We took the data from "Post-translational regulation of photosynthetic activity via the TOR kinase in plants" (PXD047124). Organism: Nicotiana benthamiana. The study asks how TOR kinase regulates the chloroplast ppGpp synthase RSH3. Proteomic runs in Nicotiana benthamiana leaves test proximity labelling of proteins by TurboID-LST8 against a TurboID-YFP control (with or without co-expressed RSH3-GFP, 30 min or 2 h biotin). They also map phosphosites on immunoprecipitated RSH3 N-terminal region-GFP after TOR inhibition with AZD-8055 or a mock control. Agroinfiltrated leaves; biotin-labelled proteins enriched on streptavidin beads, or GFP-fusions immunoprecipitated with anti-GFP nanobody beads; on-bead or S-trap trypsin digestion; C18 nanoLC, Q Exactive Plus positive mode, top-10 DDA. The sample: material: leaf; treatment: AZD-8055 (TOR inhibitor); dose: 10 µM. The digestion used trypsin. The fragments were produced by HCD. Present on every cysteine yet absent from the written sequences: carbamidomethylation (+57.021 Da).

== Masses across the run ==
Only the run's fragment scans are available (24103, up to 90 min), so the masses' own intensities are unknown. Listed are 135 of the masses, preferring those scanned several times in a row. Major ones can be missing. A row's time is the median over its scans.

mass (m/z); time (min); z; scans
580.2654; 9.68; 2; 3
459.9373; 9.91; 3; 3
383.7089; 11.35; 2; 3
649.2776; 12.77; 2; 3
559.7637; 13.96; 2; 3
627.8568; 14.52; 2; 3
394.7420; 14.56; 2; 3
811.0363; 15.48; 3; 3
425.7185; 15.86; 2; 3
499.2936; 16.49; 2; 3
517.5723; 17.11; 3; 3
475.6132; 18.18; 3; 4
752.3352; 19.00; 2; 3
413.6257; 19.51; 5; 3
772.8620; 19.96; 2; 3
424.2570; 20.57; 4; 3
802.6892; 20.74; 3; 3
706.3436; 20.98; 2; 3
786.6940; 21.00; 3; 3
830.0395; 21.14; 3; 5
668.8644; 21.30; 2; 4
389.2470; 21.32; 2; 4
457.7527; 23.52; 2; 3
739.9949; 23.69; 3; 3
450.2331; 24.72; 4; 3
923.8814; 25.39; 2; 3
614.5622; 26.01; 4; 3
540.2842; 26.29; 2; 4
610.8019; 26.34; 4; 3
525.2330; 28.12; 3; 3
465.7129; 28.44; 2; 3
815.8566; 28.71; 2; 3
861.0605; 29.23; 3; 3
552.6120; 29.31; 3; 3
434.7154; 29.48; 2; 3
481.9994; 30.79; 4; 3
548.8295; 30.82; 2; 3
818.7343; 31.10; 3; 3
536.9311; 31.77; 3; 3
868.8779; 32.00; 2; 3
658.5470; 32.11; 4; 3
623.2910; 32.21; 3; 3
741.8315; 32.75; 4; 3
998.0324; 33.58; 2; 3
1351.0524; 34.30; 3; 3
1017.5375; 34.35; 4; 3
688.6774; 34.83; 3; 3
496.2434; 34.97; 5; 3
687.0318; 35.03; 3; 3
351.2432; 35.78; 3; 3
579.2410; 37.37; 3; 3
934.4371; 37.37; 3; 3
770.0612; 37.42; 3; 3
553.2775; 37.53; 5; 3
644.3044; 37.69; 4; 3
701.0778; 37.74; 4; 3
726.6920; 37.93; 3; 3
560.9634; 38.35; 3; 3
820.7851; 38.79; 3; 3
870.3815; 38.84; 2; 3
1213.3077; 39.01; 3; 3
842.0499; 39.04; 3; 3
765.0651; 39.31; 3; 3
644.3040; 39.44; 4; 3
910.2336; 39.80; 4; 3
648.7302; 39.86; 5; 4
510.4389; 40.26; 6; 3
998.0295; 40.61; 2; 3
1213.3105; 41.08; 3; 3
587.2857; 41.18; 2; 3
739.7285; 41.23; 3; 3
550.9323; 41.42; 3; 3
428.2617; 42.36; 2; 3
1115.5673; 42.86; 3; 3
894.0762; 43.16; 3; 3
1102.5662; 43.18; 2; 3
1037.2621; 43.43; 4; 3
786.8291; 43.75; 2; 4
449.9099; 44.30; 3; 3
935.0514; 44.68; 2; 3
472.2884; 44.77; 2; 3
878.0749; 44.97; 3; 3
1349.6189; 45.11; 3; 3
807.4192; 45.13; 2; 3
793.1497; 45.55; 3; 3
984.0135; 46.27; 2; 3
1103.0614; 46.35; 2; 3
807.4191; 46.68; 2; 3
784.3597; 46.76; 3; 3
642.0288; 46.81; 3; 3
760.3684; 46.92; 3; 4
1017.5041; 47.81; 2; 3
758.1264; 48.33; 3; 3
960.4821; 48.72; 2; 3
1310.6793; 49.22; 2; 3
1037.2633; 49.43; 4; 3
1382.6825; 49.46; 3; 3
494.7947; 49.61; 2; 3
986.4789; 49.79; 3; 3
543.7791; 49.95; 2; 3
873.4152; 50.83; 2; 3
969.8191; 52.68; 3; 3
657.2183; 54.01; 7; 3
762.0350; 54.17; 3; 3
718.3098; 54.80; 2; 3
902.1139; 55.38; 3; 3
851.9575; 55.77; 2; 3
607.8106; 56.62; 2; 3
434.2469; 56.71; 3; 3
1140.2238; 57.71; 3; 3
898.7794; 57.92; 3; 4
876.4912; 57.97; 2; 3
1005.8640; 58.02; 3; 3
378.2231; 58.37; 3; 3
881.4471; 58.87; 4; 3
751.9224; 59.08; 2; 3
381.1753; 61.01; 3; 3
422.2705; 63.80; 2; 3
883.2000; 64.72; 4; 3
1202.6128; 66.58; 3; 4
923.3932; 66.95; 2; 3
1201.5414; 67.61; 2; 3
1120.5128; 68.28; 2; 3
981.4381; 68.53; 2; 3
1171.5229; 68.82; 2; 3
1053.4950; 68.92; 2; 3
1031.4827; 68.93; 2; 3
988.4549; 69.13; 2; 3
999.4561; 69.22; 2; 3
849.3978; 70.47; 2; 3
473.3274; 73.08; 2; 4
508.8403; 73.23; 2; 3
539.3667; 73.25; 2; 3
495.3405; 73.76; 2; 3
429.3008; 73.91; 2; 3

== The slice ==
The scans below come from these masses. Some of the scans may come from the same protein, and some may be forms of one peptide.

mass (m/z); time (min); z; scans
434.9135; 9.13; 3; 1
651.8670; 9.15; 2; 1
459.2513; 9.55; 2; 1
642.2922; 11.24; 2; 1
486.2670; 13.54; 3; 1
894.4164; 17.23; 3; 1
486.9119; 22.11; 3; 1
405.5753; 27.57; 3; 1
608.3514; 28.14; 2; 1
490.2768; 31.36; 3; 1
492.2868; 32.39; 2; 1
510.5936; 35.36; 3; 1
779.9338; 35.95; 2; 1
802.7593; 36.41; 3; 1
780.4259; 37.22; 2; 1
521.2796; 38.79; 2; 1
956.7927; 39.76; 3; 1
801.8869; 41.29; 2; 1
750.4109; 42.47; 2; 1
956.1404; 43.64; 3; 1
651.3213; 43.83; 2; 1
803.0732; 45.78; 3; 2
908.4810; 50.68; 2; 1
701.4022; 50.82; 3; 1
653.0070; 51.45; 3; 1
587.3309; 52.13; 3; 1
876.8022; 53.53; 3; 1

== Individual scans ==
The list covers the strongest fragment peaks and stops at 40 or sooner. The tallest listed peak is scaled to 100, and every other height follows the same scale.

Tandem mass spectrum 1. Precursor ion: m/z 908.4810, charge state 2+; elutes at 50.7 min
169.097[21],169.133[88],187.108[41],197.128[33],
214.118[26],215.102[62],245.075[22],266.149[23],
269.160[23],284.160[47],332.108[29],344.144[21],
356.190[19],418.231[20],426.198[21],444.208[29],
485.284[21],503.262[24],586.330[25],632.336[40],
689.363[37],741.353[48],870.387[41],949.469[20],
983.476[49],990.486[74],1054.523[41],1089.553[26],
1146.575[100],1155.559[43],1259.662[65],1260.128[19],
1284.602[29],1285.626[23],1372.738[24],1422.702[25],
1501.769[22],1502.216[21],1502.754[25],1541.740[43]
Possible peptides:
  VNTEILGVSVDSVFSHL	0.99
Peak assignments:
mz,ion
1146.575,y11
990.486,y9
1259.662,y12
689.363,y6
444.208,b4
214.118,b2
1089.553,y10
503.262,y4
1372.738,y13
269.160,y2
426.198,b4-H2O
356.190,y3

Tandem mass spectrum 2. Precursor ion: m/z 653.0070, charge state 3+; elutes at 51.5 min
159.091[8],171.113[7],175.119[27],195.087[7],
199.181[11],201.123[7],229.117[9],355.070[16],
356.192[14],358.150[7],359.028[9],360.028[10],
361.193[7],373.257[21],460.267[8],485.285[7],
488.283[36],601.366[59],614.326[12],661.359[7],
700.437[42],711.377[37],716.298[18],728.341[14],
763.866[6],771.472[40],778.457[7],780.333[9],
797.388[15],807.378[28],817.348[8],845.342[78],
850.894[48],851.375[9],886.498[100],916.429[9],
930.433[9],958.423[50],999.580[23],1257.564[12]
Possible peptides:
  GHYTEGAELIDAVLDVVR	0.99
Peak assignments:
mz,ion
886.498,y8
845.342,b8
601.366,y5
958.423,b9
700.437,y6
771.472,y7
488.283,y4
175.119,y1
999.580,y9
373.257,y3
716.298,b7
1257.564,b12
930.433,a9
229.117,int. ID
817.348,a8
358.150,b3
195.087,b2
171.113,int. AV
201.123,int. ID-CO

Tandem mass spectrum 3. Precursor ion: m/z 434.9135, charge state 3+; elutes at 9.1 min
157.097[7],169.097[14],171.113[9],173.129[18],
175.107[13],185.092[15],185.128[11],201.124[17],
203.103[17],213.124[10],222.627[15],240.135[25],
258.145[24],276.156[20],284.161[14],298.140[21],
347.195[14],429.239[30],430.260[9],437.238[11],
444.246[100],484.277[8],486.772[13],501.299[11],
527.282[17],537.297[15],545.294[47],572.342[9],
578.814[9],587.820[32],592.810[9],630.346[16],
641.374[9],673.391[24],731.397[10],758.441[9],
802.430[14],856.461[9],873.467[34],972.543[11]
Possible peptides:
  KTTVAEKTPAEK	0.99
Peak assignments:
mz,ion
444.246,y4
545.294,y5
873.467,y8
587.820,y11++
429.239,precursor-NH3+++
258.145,y2-H2O
673.391,y6
298.140,int. PAE
276.156,y2
173.129,int. TV-CO
201.124,int. TV
203.103,int. TT
527.282,y5-H2O
630.346,b6
537.297,y10++
222.627,y4++
185.092,int. TT-H2O
347.195,y3
169.097,int. PA
802.430,y7
486.772,y9++
175.107,int. TT-CO
972.543,y9
437.238,y8++
501.299,b5
213.124,b2-NH3
578.814,b11++
171.113,int. VA
758.441,b7
484.277,b5-NH3
157.097,b3-H2O++

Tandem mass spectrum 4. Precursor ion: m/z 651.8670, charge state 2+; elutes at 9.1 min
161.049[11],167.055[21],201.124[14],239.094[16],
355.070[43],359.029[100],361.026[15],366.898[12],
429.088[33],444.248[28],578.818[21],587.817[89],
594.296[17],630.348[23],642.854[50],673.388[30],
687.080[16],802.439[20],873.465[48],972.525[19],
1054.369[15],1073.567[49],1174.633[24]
Same neutral mass as scan 3, in a different charge state and at about the same time. Shared peaks include scan 3's b6, b11++, y4, y6, y7, y8, y9 and y11++.
Possible peptides:
  KTTVAEKTPAEK	0.99
Peak assignments:
mz,ion
587.817,y11++
642.854,precursor-H2O++
1073.567,y10
873.465,y8
673.388,y6
444.248,y4
1174.633,y11
630.348,b6
578.818,b11++
802.439,y7
972.525,y9
201.124,int. TV

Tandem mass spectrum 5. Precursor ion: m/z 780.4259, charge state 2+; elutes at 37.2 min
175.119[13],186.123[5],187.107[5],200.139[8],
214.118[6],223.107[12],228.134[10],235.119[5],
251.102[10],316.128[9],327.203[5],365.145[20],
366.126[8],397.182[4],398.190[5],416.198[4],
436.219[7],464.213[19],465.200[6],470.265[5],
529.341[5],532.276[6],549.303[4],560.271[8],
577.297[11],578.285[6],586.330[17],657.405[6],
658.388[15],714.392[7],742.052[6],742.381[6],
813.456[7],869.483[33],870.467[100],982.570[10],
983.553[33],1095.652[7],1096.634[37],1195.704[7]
Possible peptides:
  SYNVLIPDQ(deam)GIALR	0.98
Peak assignments:
mz,ion
870.467,y8
1096.634,y10
983.553,y9
365.145,b3
464.213,b4
658.388,y6
175.119,y1
223.107,a2
577.297,b5
251.102,b2
560.271,b5-NH3
1195.704,y11
436.219,a4
214.118,int. NV
327.203,int. NVL
186.123,int. NV-CO
529.341,y5
549.303,a5

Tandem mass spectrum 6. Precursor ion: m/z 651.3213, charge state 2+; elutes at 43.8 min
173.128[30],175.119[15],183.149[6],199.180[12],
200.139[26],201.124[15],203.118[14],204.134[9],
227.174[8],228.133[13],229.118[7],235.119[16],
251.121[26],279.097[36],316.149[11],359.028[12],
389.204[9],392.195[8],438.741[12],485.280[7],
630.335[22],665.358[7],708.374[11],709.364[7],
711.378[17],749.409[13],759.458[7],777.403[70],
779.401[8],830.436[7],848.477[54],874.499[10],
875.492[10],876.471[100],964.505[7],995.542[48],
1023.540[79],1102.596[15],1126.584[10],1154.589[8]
Possible peptides:
  RPASAFFVFME	0.99
Peak assignments:
mz,ion
876.471,b8
1023.540,b9
777.403,b7
848.477,a8
995.542,a9
279.097,y2
630.335,b6
749.409,a7
438.741,b8++
1126.584,a10
389.204,b7++
1154.589,b10

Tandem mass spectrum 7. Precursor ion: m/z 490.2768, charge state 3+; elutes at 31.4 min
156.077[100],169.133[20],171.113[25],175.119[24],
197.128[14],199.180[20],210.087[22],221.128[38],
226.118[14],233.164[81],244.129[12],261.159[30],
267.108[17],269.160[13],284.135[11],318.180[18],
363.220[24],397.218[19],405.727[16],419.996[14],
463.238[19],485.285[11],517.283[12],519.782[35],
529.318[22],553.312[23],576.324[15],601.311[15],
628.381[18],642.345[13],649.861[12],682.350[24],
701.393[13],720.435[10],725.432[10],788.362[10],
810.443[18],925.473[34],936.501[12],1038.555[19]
Possible peptides:
  GLFIIDKEGVIQH	0.99
Peak assignments:
mz,ion
156.077,y1
233.164,int. LF-CO
519.782,y9++
925.473,y8
261.159,int. LF
171.113,b2
682.350,y6
553.312,y5
463.238,y8++
397.218,y3
1038.555,y9
318.180,b3
810.443,y7
267.108,y2-NH3
405.727,y7++
576.324,y10++
244.129,int. DK
649.861,y11++
284.135,y2

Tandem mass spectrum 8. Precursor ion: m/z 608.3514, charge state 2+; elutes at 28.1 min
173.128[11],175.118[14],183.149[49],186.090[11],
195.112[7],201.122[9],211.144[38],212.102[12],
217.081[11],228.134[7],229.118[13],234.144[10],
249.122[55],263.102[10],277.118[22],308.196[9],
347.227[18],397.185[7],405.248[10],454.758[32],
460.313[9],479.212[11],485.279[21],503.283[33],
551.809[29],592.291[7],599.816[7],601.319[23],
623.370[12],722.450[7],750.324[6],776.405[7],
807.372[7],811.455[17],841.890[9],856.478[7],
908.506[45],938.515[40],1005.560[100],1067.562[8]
Possible peptides:
  LPPPPLPEKLD	0.99
Peak assignments:
mz,ion
1005.560,y9
183.149,a2
908.506,y8
211.144,b2
503.283,y9++
454.758,y8++
551.809,y10++
601.319,y5
811.455,y7
229.118,y2-H2O
405.248,b4
308.196,b3
195.112,int. PP

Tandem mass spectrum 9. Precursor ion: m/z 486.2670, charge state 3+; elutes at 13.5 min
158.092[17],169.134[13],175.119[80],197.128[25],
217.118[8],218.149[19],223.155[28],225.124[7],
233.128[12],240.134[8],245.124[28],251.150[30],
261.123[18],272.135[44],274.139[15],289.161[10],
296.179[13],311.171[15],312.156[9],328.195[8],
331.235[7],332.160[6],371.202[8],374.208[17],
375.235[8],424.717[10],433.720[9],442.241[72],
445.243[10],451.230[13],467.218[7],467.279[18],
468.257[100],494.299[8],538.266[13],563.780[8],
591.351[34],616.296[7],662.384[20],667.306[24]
Possible peptides: none found

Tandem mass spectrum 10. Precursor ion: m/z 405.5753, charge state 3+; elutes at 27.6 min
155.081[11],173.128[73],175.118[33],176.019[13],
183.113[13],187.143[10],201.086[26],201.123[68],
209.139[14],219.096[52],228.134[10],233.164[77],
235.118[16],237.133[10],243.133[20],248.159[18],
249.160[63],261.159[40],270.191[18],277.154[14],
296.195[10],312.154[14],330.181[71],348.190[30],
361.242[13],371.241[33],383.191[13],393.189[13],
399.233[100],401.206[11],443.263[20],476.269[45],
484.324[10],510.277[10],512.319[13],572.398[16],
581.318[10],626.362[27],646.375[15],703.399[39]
Possible peptides:
  RLEIGGLDLTK	0.99
Peak assignments:
mz,ion
399.233,b3
476.269,y4
703.399,y7
371.241,a3
626.362,b6
270.191,b2
248.159,y2
646.375,y6
361.242,y3
512.319,b4
484.324,a4
228.134,int. IGG

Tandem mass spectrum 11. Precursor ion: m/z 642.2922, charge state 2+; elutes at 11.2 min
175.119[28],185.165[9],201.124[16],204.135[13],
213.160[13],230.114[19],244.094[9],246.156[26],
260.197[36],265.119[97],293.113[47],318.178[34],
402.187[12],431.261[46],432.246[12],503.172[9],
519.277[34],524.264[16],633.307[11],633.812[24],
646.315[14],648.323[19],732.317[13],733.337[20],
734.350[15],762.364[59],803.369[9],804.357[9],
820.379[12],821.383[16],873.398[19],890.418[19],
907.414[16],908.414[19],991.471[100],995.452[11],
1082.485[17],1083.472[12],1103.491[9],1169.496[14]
Possible peptides:
  YETQNESGDLK	0.99
Peak assignments:
mz,ion
991.471,y9
265.119,a2
762.364,y7
293.113,b2
260.197,y2
519.277,y5
873.398,y8-NH3
890.418,y8
230.114,int. TQ
648.323,y6
432.246,y4
1103.491,y10-NH3
244.094,int. NE

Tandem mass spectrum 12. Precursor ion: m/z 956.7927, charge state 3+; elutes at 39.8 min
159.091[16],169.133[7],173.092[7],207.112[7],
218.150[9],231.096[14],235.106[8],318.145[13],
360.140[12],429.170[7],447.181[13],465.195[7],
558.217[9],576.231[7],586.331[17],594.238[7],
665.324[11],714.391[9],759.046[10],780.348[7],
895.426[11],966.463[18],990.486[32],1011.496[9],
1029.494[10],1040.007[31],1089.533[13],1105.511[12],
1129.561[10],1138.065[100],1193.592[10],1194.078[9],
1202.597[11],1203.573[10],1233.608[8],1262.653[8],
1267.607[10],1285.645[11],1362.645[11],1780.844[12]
Possible peptides:
  FSTEEPVGGAISTMVEKDPIDQFGDAK	0.99
Peak assignments:
mz,ion
1138.065,y22++
990.486,y9
1040.007,y20++
231.096,int. TE
1089.533,y21++
318.145,b3-H2O
447.181,b4-H2O
1105.511,y10
360.140,int. TEE
1780.844,y16
1202.597,y23++
665.324,y6
1362.645,y12
1193.592,y23-H2O++
1129.561,y22-NH3++
1194.078,y23-NH3++
1011.496,y19++
218.150,y2
1233.608,y11
235.106,b2
576.231,b5-H2O
594.238,b5
465.195,b4
780.348,y7
207.112,a2

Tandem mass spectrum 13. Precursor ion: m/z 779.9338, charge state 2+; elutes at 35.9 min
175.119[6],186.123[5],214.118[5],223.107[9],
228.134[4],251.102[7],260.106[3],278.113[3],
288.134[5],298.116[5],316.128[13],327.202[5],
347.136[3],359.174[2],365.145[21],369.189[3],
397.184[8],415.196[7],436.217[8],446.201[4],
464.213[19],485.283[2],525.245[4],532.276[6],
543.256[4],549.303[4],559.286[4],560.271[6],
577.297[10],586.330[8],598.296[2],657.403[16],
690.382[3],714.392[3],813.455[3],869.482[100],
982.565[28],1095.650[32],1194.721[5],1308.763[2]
Against scan 5, this peptide measures about 0.98 Da lighter. Shared peaks include that scan's b2, b3, b4, b5 and y1. Shifted by that mass: that scan's y6 to 657.403, y8 to 869.482, y9 to 982.565, y10 to 1095.650, y11 to 1194.721.
Possible peptides:
  SYNVLIPDQGIALR	0.99
Peak assignments:
mz,ion
869.482,y8
1095.650,y10
982.565,y9
365.145,b3
464.213,b4
657.403,y6
577.297,b5
223.107,a2
436.217,a4
251.102,b2
560.271,b5-NH3
175.119,y1
327.202,int. NVL
186.123,int. NV-CO
1194.721,y11
214.118,int. NV
559.286,b5-H2O
446.201,b4-H2O
549.303,a5
347.136,b3-H2O
690.382,b6
278.113,int. YN
1308.763,y12

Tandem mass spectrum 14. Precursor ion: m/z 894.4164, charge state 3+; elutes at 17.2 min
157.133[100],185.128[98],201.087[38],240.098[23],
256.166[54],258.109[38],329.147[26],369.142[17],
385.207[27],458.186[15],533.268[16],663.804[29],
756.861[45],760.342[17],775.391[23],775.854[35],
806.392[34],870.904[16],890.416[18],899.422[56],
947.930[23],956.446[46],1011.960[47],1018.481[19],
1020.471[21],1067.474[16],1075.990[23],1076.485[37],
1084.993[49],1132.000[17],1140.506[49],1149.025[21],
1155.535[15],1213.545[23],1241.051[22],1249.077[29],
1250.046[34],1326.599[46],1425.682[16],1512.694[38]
Possible peptides:
  AIAEQEQNGEVSVGNHQDELNNSAK	0.99
Peak assignments:
mz,ion
157.133,a2
185.128,b2
899.422,y17++
256.166,b3
1084.993,y20++
1140.506,y21-NH3++
1011.960,y19-NH3++
1326.599,y12
956.446,y18++
756.861,y14++
1512.694,y14
258.109,int. EQ
201.087,int. AE
1076.485,y20-NH3++
806.392,y15++
1249.077,y23++
663.804,y12++
385.207,b4
329.147,int. AEQ
947.930,y18-NH3++
240.098,int. EQ-H2O
1075.990,y20-H2O++
1213.545,y22++
775.391,y7
1020.471,y19++
1149.025,y21++
1018.481,y9
890.416,y8
1132.000,b21++
1425.682,y13
533.268,y5
870.904,y16++
458.186,int. AEQE
1155.535,y10

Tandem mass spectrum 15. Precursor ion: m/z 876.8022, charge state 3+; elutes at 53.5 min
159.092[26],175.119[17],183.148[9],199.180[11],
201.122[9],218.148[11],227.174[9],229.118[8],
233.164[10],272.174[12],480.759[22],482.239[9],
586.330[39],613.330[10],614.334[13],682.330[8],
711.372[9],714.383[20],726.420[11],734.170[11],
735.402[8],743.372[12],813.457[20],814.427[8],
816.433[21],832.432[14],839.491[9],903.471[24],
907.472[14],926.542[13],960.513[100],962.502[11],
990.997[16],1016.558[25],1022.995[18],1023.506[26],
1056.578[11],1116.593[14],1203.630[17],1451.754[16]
Possible peptides:
  ELWALLLSAQNNASGVPQQFLEAK at M+1	0.85
  something else	0.15
Peak assignments:
mz,ion
960.513,y8
159.092,immonium W
480.759,y8++
1203.630,y11
1116.593,y10
614.334,b5 isotope
926.542,b8
743.372,y14-NH3++
726.420,b6
199.180,int. LL-CO
218.148,y2
613.330,b5
201.122,y2-NH3
839.491,b7
227.174,int. LL
482.239,b4-H2O
735.402,y6

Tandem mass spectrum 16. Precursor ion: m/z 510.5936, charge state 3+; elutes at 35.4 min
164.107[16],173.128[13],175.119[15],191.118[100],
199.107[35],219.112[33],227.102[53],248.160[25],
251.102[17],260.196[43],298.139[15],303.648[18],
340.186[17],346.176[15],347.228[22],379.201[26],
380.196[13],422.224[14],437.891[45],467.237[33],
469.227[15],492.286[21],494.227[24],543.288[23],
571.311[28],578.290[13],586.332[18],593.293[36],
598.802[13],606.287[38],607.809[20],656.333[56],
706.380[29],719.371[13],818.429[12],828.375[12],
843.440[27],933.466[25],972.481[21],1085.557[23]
Possible peptides:
  FAPELEHLVDMTK	0.99
Peak assignments:
mz,ion
191.118,a2
656.333,y11++
227.102,int. PE
437.891,y11+++
606.287,int. PELEH
593.293,y5
199.107,int. PE-CO
219.112,b2
706.380,y6
843.440,y7
379.201,y3
248.160,y2
494.227,y4
1085.557,y9
543.288,y9++
972.481,y8
607.809,y10++
340.186,int. PEL
298.139,int. APE
469.227,int. PELE
422.224,y7++
719.371,int. PELEHL
598.802,y10-H2O++

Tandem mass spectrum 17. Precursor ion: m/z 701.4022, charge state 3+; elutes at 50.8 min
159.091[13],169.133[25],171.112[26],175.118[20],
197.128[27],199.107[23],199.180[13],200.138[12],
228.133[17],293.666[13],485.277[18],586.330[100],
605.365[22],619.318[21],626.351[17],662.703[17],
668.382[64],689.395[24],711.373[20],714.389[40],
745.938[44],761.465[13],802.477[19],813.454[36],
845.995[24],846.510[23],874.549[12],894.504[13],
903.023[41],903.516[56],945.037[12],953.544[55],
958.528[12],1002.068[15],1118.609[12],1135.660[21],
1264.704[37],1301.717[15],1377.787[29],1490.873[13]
Possible peptides:
  VPTNSLLIENFLRPFTLK	0.99
Peak assignments:
mz,ion
668.382,y17+++
953.544,y16++
745.938,y12++
903.023,y15++
1264.704,y10
1377.787,y11
197.128,b2
171.112,int. PT-CO
169.133,a2
689.395,y11++
845.995,y14++
199.107,int. PT
605.365,y5
1135.660,y9
802.477,y13++
626.351,int. PTNSLL
1002.068,y17++
761.465,y6
894.504,y15-NH3++
1490.873,y12
874.549,y7
945.037,y16-NH3++

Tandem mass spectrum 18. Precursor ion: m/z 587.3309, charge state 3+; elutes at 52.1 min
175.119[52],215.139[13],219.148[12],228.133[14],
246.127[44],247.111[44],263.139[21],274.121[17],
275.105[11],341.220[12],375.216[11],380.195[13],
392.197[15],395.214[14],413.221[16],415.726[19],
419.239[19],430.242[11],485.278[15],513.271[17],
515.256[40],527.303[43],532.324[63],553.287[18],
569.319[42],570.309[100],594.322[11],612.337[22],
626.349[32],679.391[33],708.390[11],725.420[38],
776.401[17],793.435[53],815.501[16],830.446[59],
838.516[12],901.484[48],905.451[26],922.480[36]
Relative to scan 17, the neutral mass is about 342.21 Da lighter. Shifted by that mass: that scan's y7 to 532.324 (y4 here), y9 to 793.435 (y6 here), y10 to 922.480 (y7 here).
Possible peptides:
  VPTNSLLIENFLRPF	0.99
Peak assignments:
mz,ion
532.324,y4
793.435,y6
725.420,b7
922.480,y7
679.391,y5
626.349,int. PTNSLL
905.451,y7-NH3
612.337,b6
263.139,y2
419.239,y3
776.401,y6-NH3
594.322,b6-H2O
708.390,b7-NH3

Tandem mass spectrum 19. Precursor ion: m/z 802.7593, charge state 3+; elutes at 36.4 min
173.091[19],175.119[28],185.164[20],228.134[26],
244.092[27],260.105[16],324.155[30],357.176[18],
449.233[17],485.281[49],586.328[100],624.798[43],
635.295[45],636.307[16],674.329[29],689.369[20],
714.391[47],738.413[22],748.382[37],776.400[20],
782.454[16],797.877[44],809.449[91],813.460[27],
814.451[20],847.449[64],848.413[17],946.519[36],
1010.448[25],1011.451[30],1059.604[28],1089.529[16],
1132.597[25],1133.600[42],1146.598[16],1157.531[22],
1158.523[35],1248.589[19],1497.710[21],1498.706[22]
Possible peptides:
  NELVQAVHDNQVLVVIGETGSGK	0.90
Peak assignments:
mz,ion
847.449,y9
635.295,y7
624.798,b11++
748.382,y8
946.519,y10
674.329,b12++
1059.604,y11
244.092,b2
1248.589,b11
357.176,b3
449.233,y5
1146.598,y22++

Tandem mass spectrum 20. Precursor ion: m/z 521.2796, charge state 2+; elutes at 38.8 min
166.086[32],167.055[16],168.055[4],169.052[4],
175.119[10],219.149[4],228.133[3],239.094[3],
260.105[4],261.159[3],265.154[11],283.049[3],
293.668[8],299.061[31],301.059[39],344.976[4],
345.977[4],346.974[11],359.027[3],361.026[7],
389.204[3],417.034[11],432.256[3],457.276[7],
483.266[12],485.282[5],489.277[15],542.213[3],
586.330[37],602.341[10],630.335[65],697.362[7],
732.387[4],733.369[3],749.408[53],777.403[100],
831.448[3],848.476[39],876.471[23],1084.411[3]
Relative to scan 6, the neutral mass is about 260.08 Da lighter. Recurring here: scan 6's b6, b7, b7++ and b8.
Possible peptides:
  RPASAFFVF	0.90
Peak assignments:
mz,ion
777.403,b7
630.335,b6
749.408,a7
848.476,a8
166.086,y1
876.471,b8
483.266,b5
265.154,y2
602.341,a6
389.204,b7++

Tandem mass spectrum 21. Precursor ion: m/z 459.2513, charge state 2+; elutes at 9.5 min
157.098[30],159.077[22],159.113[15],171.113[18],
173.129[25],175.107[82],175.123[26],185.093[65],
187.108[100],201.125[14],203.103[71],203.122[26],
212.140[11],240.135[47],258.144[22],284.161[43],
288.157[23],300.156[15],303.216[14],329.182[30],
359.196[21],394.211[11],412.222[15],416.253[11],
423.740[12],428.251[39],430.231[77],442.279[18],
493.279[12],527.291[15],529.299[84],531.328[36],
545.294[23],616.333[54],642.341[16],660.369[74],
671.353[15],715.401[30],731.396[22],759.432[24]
Possible peptides:
  TTVAEKTPA	0.99
Peak assignments:
mz,ion
187.108,y2
175.107,a2
430.231,int. AEKT
203.103,b2
185.093,b2-H2O
616.333,y6
240.135,int. EK-H2O
284.161,b3-H2O
428.251,int. VAEK
715.401,y7
329.182,int. AEK
173.129,int. TV-CO
288.157,y3
545.294,y5
731.396,b7
258.144,int. EK
359.196,int. EKT
171.113,int. VA
300.156,y6-NH3++
201.125,int. TV
416.253,y4

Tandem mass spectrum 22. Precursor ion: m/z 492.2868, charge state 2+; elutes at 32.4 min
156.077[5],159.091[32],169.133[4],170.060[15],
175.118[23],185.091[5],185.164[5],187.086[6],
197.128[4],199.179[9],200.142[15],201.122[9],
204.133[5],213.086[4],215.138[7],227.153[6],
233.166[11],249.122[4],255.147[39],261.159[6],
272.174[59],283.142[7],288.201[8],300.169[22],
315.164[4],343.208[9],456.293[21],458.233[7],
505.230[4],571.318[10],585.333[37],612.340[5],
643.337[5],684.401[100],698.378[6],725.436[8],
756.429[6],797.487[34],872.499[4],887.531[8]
Possible peptides:
  WLVELAPR	0.99
Peak assignments:
mz,ion
684.401,y6
272.174,y2
255.147,y2-NH3
585.333,y5
797.487,y7
159.091,immonium W
175.118,y1
300.169,b2
456.293,y4
343.208,y3

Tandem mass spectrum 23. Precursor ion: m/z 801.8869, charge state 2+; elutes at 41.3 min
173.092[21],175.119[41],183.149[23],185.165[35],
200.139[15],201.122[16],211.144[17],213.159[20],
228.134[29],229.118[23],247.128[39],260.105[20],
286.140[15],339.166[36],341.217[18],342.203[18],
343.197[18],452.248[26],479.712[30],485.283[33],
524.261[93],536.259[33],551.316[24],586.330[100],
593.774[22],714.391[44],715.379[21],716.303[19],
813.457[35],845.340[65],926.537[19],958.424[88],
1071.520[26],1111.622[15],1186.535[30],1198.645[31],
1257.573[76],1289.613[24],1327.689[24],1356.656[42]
Against scan 2, this peptide measures about 354.24 Da lighter. Shared peaks include scan 2's b7, b8, b9 and b12. Moved by the same mass: that scan's y5 to 247.128 (y2 here).
Possible peptides:
  GHYTEGAELIDAVLD	0.99
Peak assignments:
mz,ion
958.424,b9
1257.573,b12
845.340,b8
1356.656,b13
247.128,y2
536.259,b10++
479.712,b9++
1186.535,b11
1071.520,b10
229.118,y2-H2O
593.774,b11++
716.303,b7
342.203,int. LID
286.140,int. DAV

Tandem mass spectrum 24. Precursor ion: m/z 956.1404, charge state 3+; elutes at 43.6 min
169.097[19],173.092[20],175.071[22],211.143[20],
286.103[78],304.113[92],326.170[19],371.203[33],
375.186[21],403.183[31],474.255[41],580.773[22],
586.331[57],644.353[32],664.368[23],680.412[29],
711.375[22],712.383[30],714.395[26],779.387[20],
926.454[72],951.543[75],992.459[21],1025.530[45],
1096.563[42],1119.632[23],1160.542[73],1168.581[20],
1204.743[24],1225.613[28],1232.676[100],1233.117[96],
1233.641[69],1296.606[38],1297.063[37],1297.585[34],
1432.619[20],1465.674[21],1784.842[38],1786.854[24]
Possible peptides:
  SSEVPLVGNKAPDFEAEAVFDQEFIK	0.90
Peak assignments:
mz,ion
304.113,b3
286.103,b3-H2O
926.454,y7
1025.530,y8
1096.563,y9
1784.842,y15
371.203,int. GNKA
403.183,b4
712.383,b7
1225.613,y10
664.368,y5
175.071,b2
375.186,a4
779.387,y6
326.170,int. EVP

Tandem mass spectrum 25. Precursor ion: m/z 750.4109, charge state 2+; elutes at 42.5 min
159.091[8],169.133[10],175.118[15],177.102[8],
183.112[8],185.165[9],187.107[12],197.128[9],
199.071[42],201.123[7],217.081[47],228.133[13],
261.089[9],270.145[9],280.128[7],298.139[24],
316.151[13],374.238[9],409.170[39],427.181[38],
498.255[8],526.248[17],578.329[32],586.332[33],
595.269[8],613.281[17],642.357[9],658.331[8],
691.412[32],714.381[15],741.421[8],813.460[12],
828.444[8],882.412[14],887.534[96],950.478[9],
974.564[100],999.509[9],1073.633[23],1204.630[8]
Possible peptides:
  (pyro)-QVSEVSPVLGFQVK	0.99
Peak assignments:
mz,ion
974.564,y9
887.534,y8
217.081,int. SE
199.071,int. SE-H2O
409.170,b4-H2O
427.181,b4
691.412,y6
578.329,y5
298.139,b3
1073.633,y10
613.281,b6
526.248,b5
228.133,int. QV
316.151,int. VSE
187.107,int. VS
169.133,int. PV-CO
642.357,int. PVLGFQ
197.128,int. PV
374.238,y3
270.145,a3
183.112,a2
595.269,b6-H2O
498.255,a5
280.128,b3-H2O

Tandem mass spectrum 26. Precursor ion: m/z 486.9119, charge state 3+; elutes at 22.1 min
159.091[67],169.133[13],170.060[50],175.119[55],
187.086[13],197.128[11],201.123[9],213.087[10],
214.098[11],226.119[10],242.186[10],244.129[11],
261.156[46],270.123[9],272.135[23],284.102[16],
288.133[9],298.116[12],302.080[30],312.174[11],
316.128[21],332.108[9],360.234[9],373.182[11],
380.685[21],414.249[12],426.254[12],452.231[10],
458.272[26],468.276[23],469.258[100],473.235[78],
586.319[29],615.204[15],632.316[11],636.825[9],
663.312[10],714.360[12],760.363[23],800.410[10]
Possible peptides:
  WNSEDLKVPENK	0.90
Peak assignments:
mz,ion
159.091,immonium W
261.156,y2
586.319,y5
284.102,b2-NH3
615.204,b5-NH3
414.249,y7++
244.129,y4++
636.825,y11++
332.108,int. SED

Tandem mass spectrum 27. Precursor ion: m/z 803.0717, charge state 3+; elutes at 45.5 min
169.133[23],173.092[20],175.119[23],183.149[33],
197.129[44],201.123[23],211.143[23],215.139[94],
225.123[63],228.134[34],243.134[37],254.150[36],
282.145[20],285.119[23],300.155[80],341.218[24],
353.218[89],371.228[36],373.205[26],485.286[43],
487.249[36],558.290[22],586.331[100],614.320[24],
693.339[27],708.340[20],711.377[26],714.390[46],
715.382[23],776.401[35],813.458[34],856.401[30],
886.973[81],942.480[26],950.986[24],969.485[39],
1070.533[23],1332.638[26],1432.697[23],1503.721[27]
Possible peptides: unknown

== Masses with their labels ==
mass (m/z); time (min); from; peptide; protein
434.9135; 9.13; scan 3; KTTVAEKTPAEK; Histone H2B (A0A1S4DP59)
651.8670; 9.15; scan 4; KTTVAEKTPAEK; Histone H2B (A0A1S4DP59)
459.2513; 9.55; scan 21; TTVAEKTPA; Histone H2B (A0A1S4DP59)
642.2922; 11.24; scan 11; YETQNESGDLK; Uncharacterized protein LOC104239460 isoform X1 (A0A1U7XZI6)
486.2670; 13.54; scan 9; unknown; -
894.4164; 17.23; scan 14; AIAEQEQNGEVSVGNHQDELNNSAK; Nucleolar and coiled-body phosphoprotein 1 (A0A1U7V4T4)
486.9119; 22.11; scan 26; WNSEDLKVPENK; a variant or close relative of Uncharacterized protein LOC104239460 isoform X1 (A0A1U7XZI6)
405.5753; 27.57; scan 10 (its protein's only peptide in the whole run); RLEIGGLDLTK; Actin-related protein 7 (A0A1U7XBT3) (rests on one peptide)
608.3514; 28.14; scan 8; LPPPPLPEKLD; Uncharacterized protein LOC104239460 isoform X1 (A0A1U7XZI6)
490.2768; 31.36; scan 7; GLFIIDKEGVIQH; thioredoxin-dependent peroxiredoxin (R9W4N2)
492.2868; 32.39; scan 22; WLVELAPR; RNA helicase (A0A1U7W9P5)
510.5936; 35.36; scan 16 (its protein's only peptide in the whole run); FAPELEHLVDMTK; Serine/arginine repetitive matrix protein 1 (A0A1S4CFF1) (rests on one peptide)
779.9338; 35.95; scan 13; SYNVLIPDQGIALR; thioredoxin-dependent peroxiredoxin (R9W4N2)
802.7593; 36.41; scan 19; NELVQAVHDNQVLVVIGETGSGK; RNA helicase (A0A1U7W9P5)
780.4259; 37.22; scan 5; SYNVLIPDQ(deam)GIALR; thioredoxin-dependent peroxiredoxin (R9W4N2)
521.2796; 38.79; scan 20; RPASAFFVF; HMG1/2-like protein (A0A1U7Y5H2)
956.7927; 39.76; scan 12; FSTEEPVGGAISTMVEKDPIDQFGDAK; Uncharacterized protein LOC104239460 isoform X1 (A0A1U7XZI6)
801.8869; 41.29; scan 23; GHYTEGAELIDAVLD; Tubulin beta chain (A0A1U7UXV3)
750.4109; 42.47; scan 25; (pyro)-QVSEVSPVLGFQVK; Uncharacterized protein LOC104239460 isoform X1 (A0A1U7XZI6)
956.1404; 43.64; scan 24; SSEVPLVGNKAPDFEAEAVFDQEFIK; thioredoxin-dependent peroxiredoxin (R9W4N2)
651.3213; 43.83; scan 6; RPASAFFVFME; HMG1/2-like protein (A0A1U7Y5H2)
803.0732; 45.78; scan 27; unknown; -
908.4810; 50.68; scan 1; VNTEILGVSVDSVFSHL; thioredoxin-dependent peroxiredoxin (R9W4N2)
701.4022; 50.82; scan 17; VPTNSLLIENFLRPFTLK; Uncharacterized protein LOC104239460 isoform X1 (A0A1U7XZI6)
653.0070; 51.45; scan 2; GHYTEGAELIDAVLDVVR; Tubulin beta chain (A0A1U7UXV3)
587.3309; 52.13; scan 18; VPTNSLLIENFLRPF; Uncharacterized protein LOC104239460 isoform X1 (A0A1U7XZI6)
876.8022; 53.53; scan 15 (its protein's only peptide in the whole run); ELWALLLSAQNNASGVPQQFLEAK at M+1; Serine/arginine repetitive matrix protein 1 (A0A1S4CFF1) (rests on one peptide)

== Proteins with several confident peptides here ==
- Scans 1, 5, 7, 13 and 24: 4 peptides of thioredoxin-dependent peroxiredoxin (R9W4N2, Nicotiana benthamiana). These scans cover residues 67-92, 134-150 and 180-206 of its 231 residues.
- Scans 2 and 23: 2 peptides of Tubulin beta chain (LOC104210380, A0A1U7UXV3, Nicotiana sylvestris). These scans cover residues 107-124 of its 450 residues.
- Scans 3, 4 and 21: 2 peptides of Histone H2B (LOC107831907, A0A1S4DP59, Nicotiana tabacum). These scans cover residues 19-30 of its 148 residues.
- Scans 6 and 20: 2 peptides of HMG1/2-like protein (LOC104240841, A0A1U7Y5H2, Nicotiana sylvestris). These scans cover residues 38-48 of its 138 residues.
- Scans 8, 11, 12, 17, 18, 25 and 26: 7 peptides of Uncharacterized protein LOC104239460 isoform X1 (LOC104239460, A0A1U7XZI6, Nicotiana sylvestris) or of its close relatives.
- Scans 15 and 16: 2 peptides of Serine/arginine repetitive matrix protein 1 (LOC107818409, A0A1S4CFF1, Nicotiana tabacum). These scans cover residues 30-42 and 103-126 of its 873 residues.
- Scans 19 and 22: 2 peptides of RNA helicase (LOC104221588, A0A1U7W9P5, Nicotiana sylvestris). These scans cover residues 568-590 and 1168-1175 of its 1214 residues.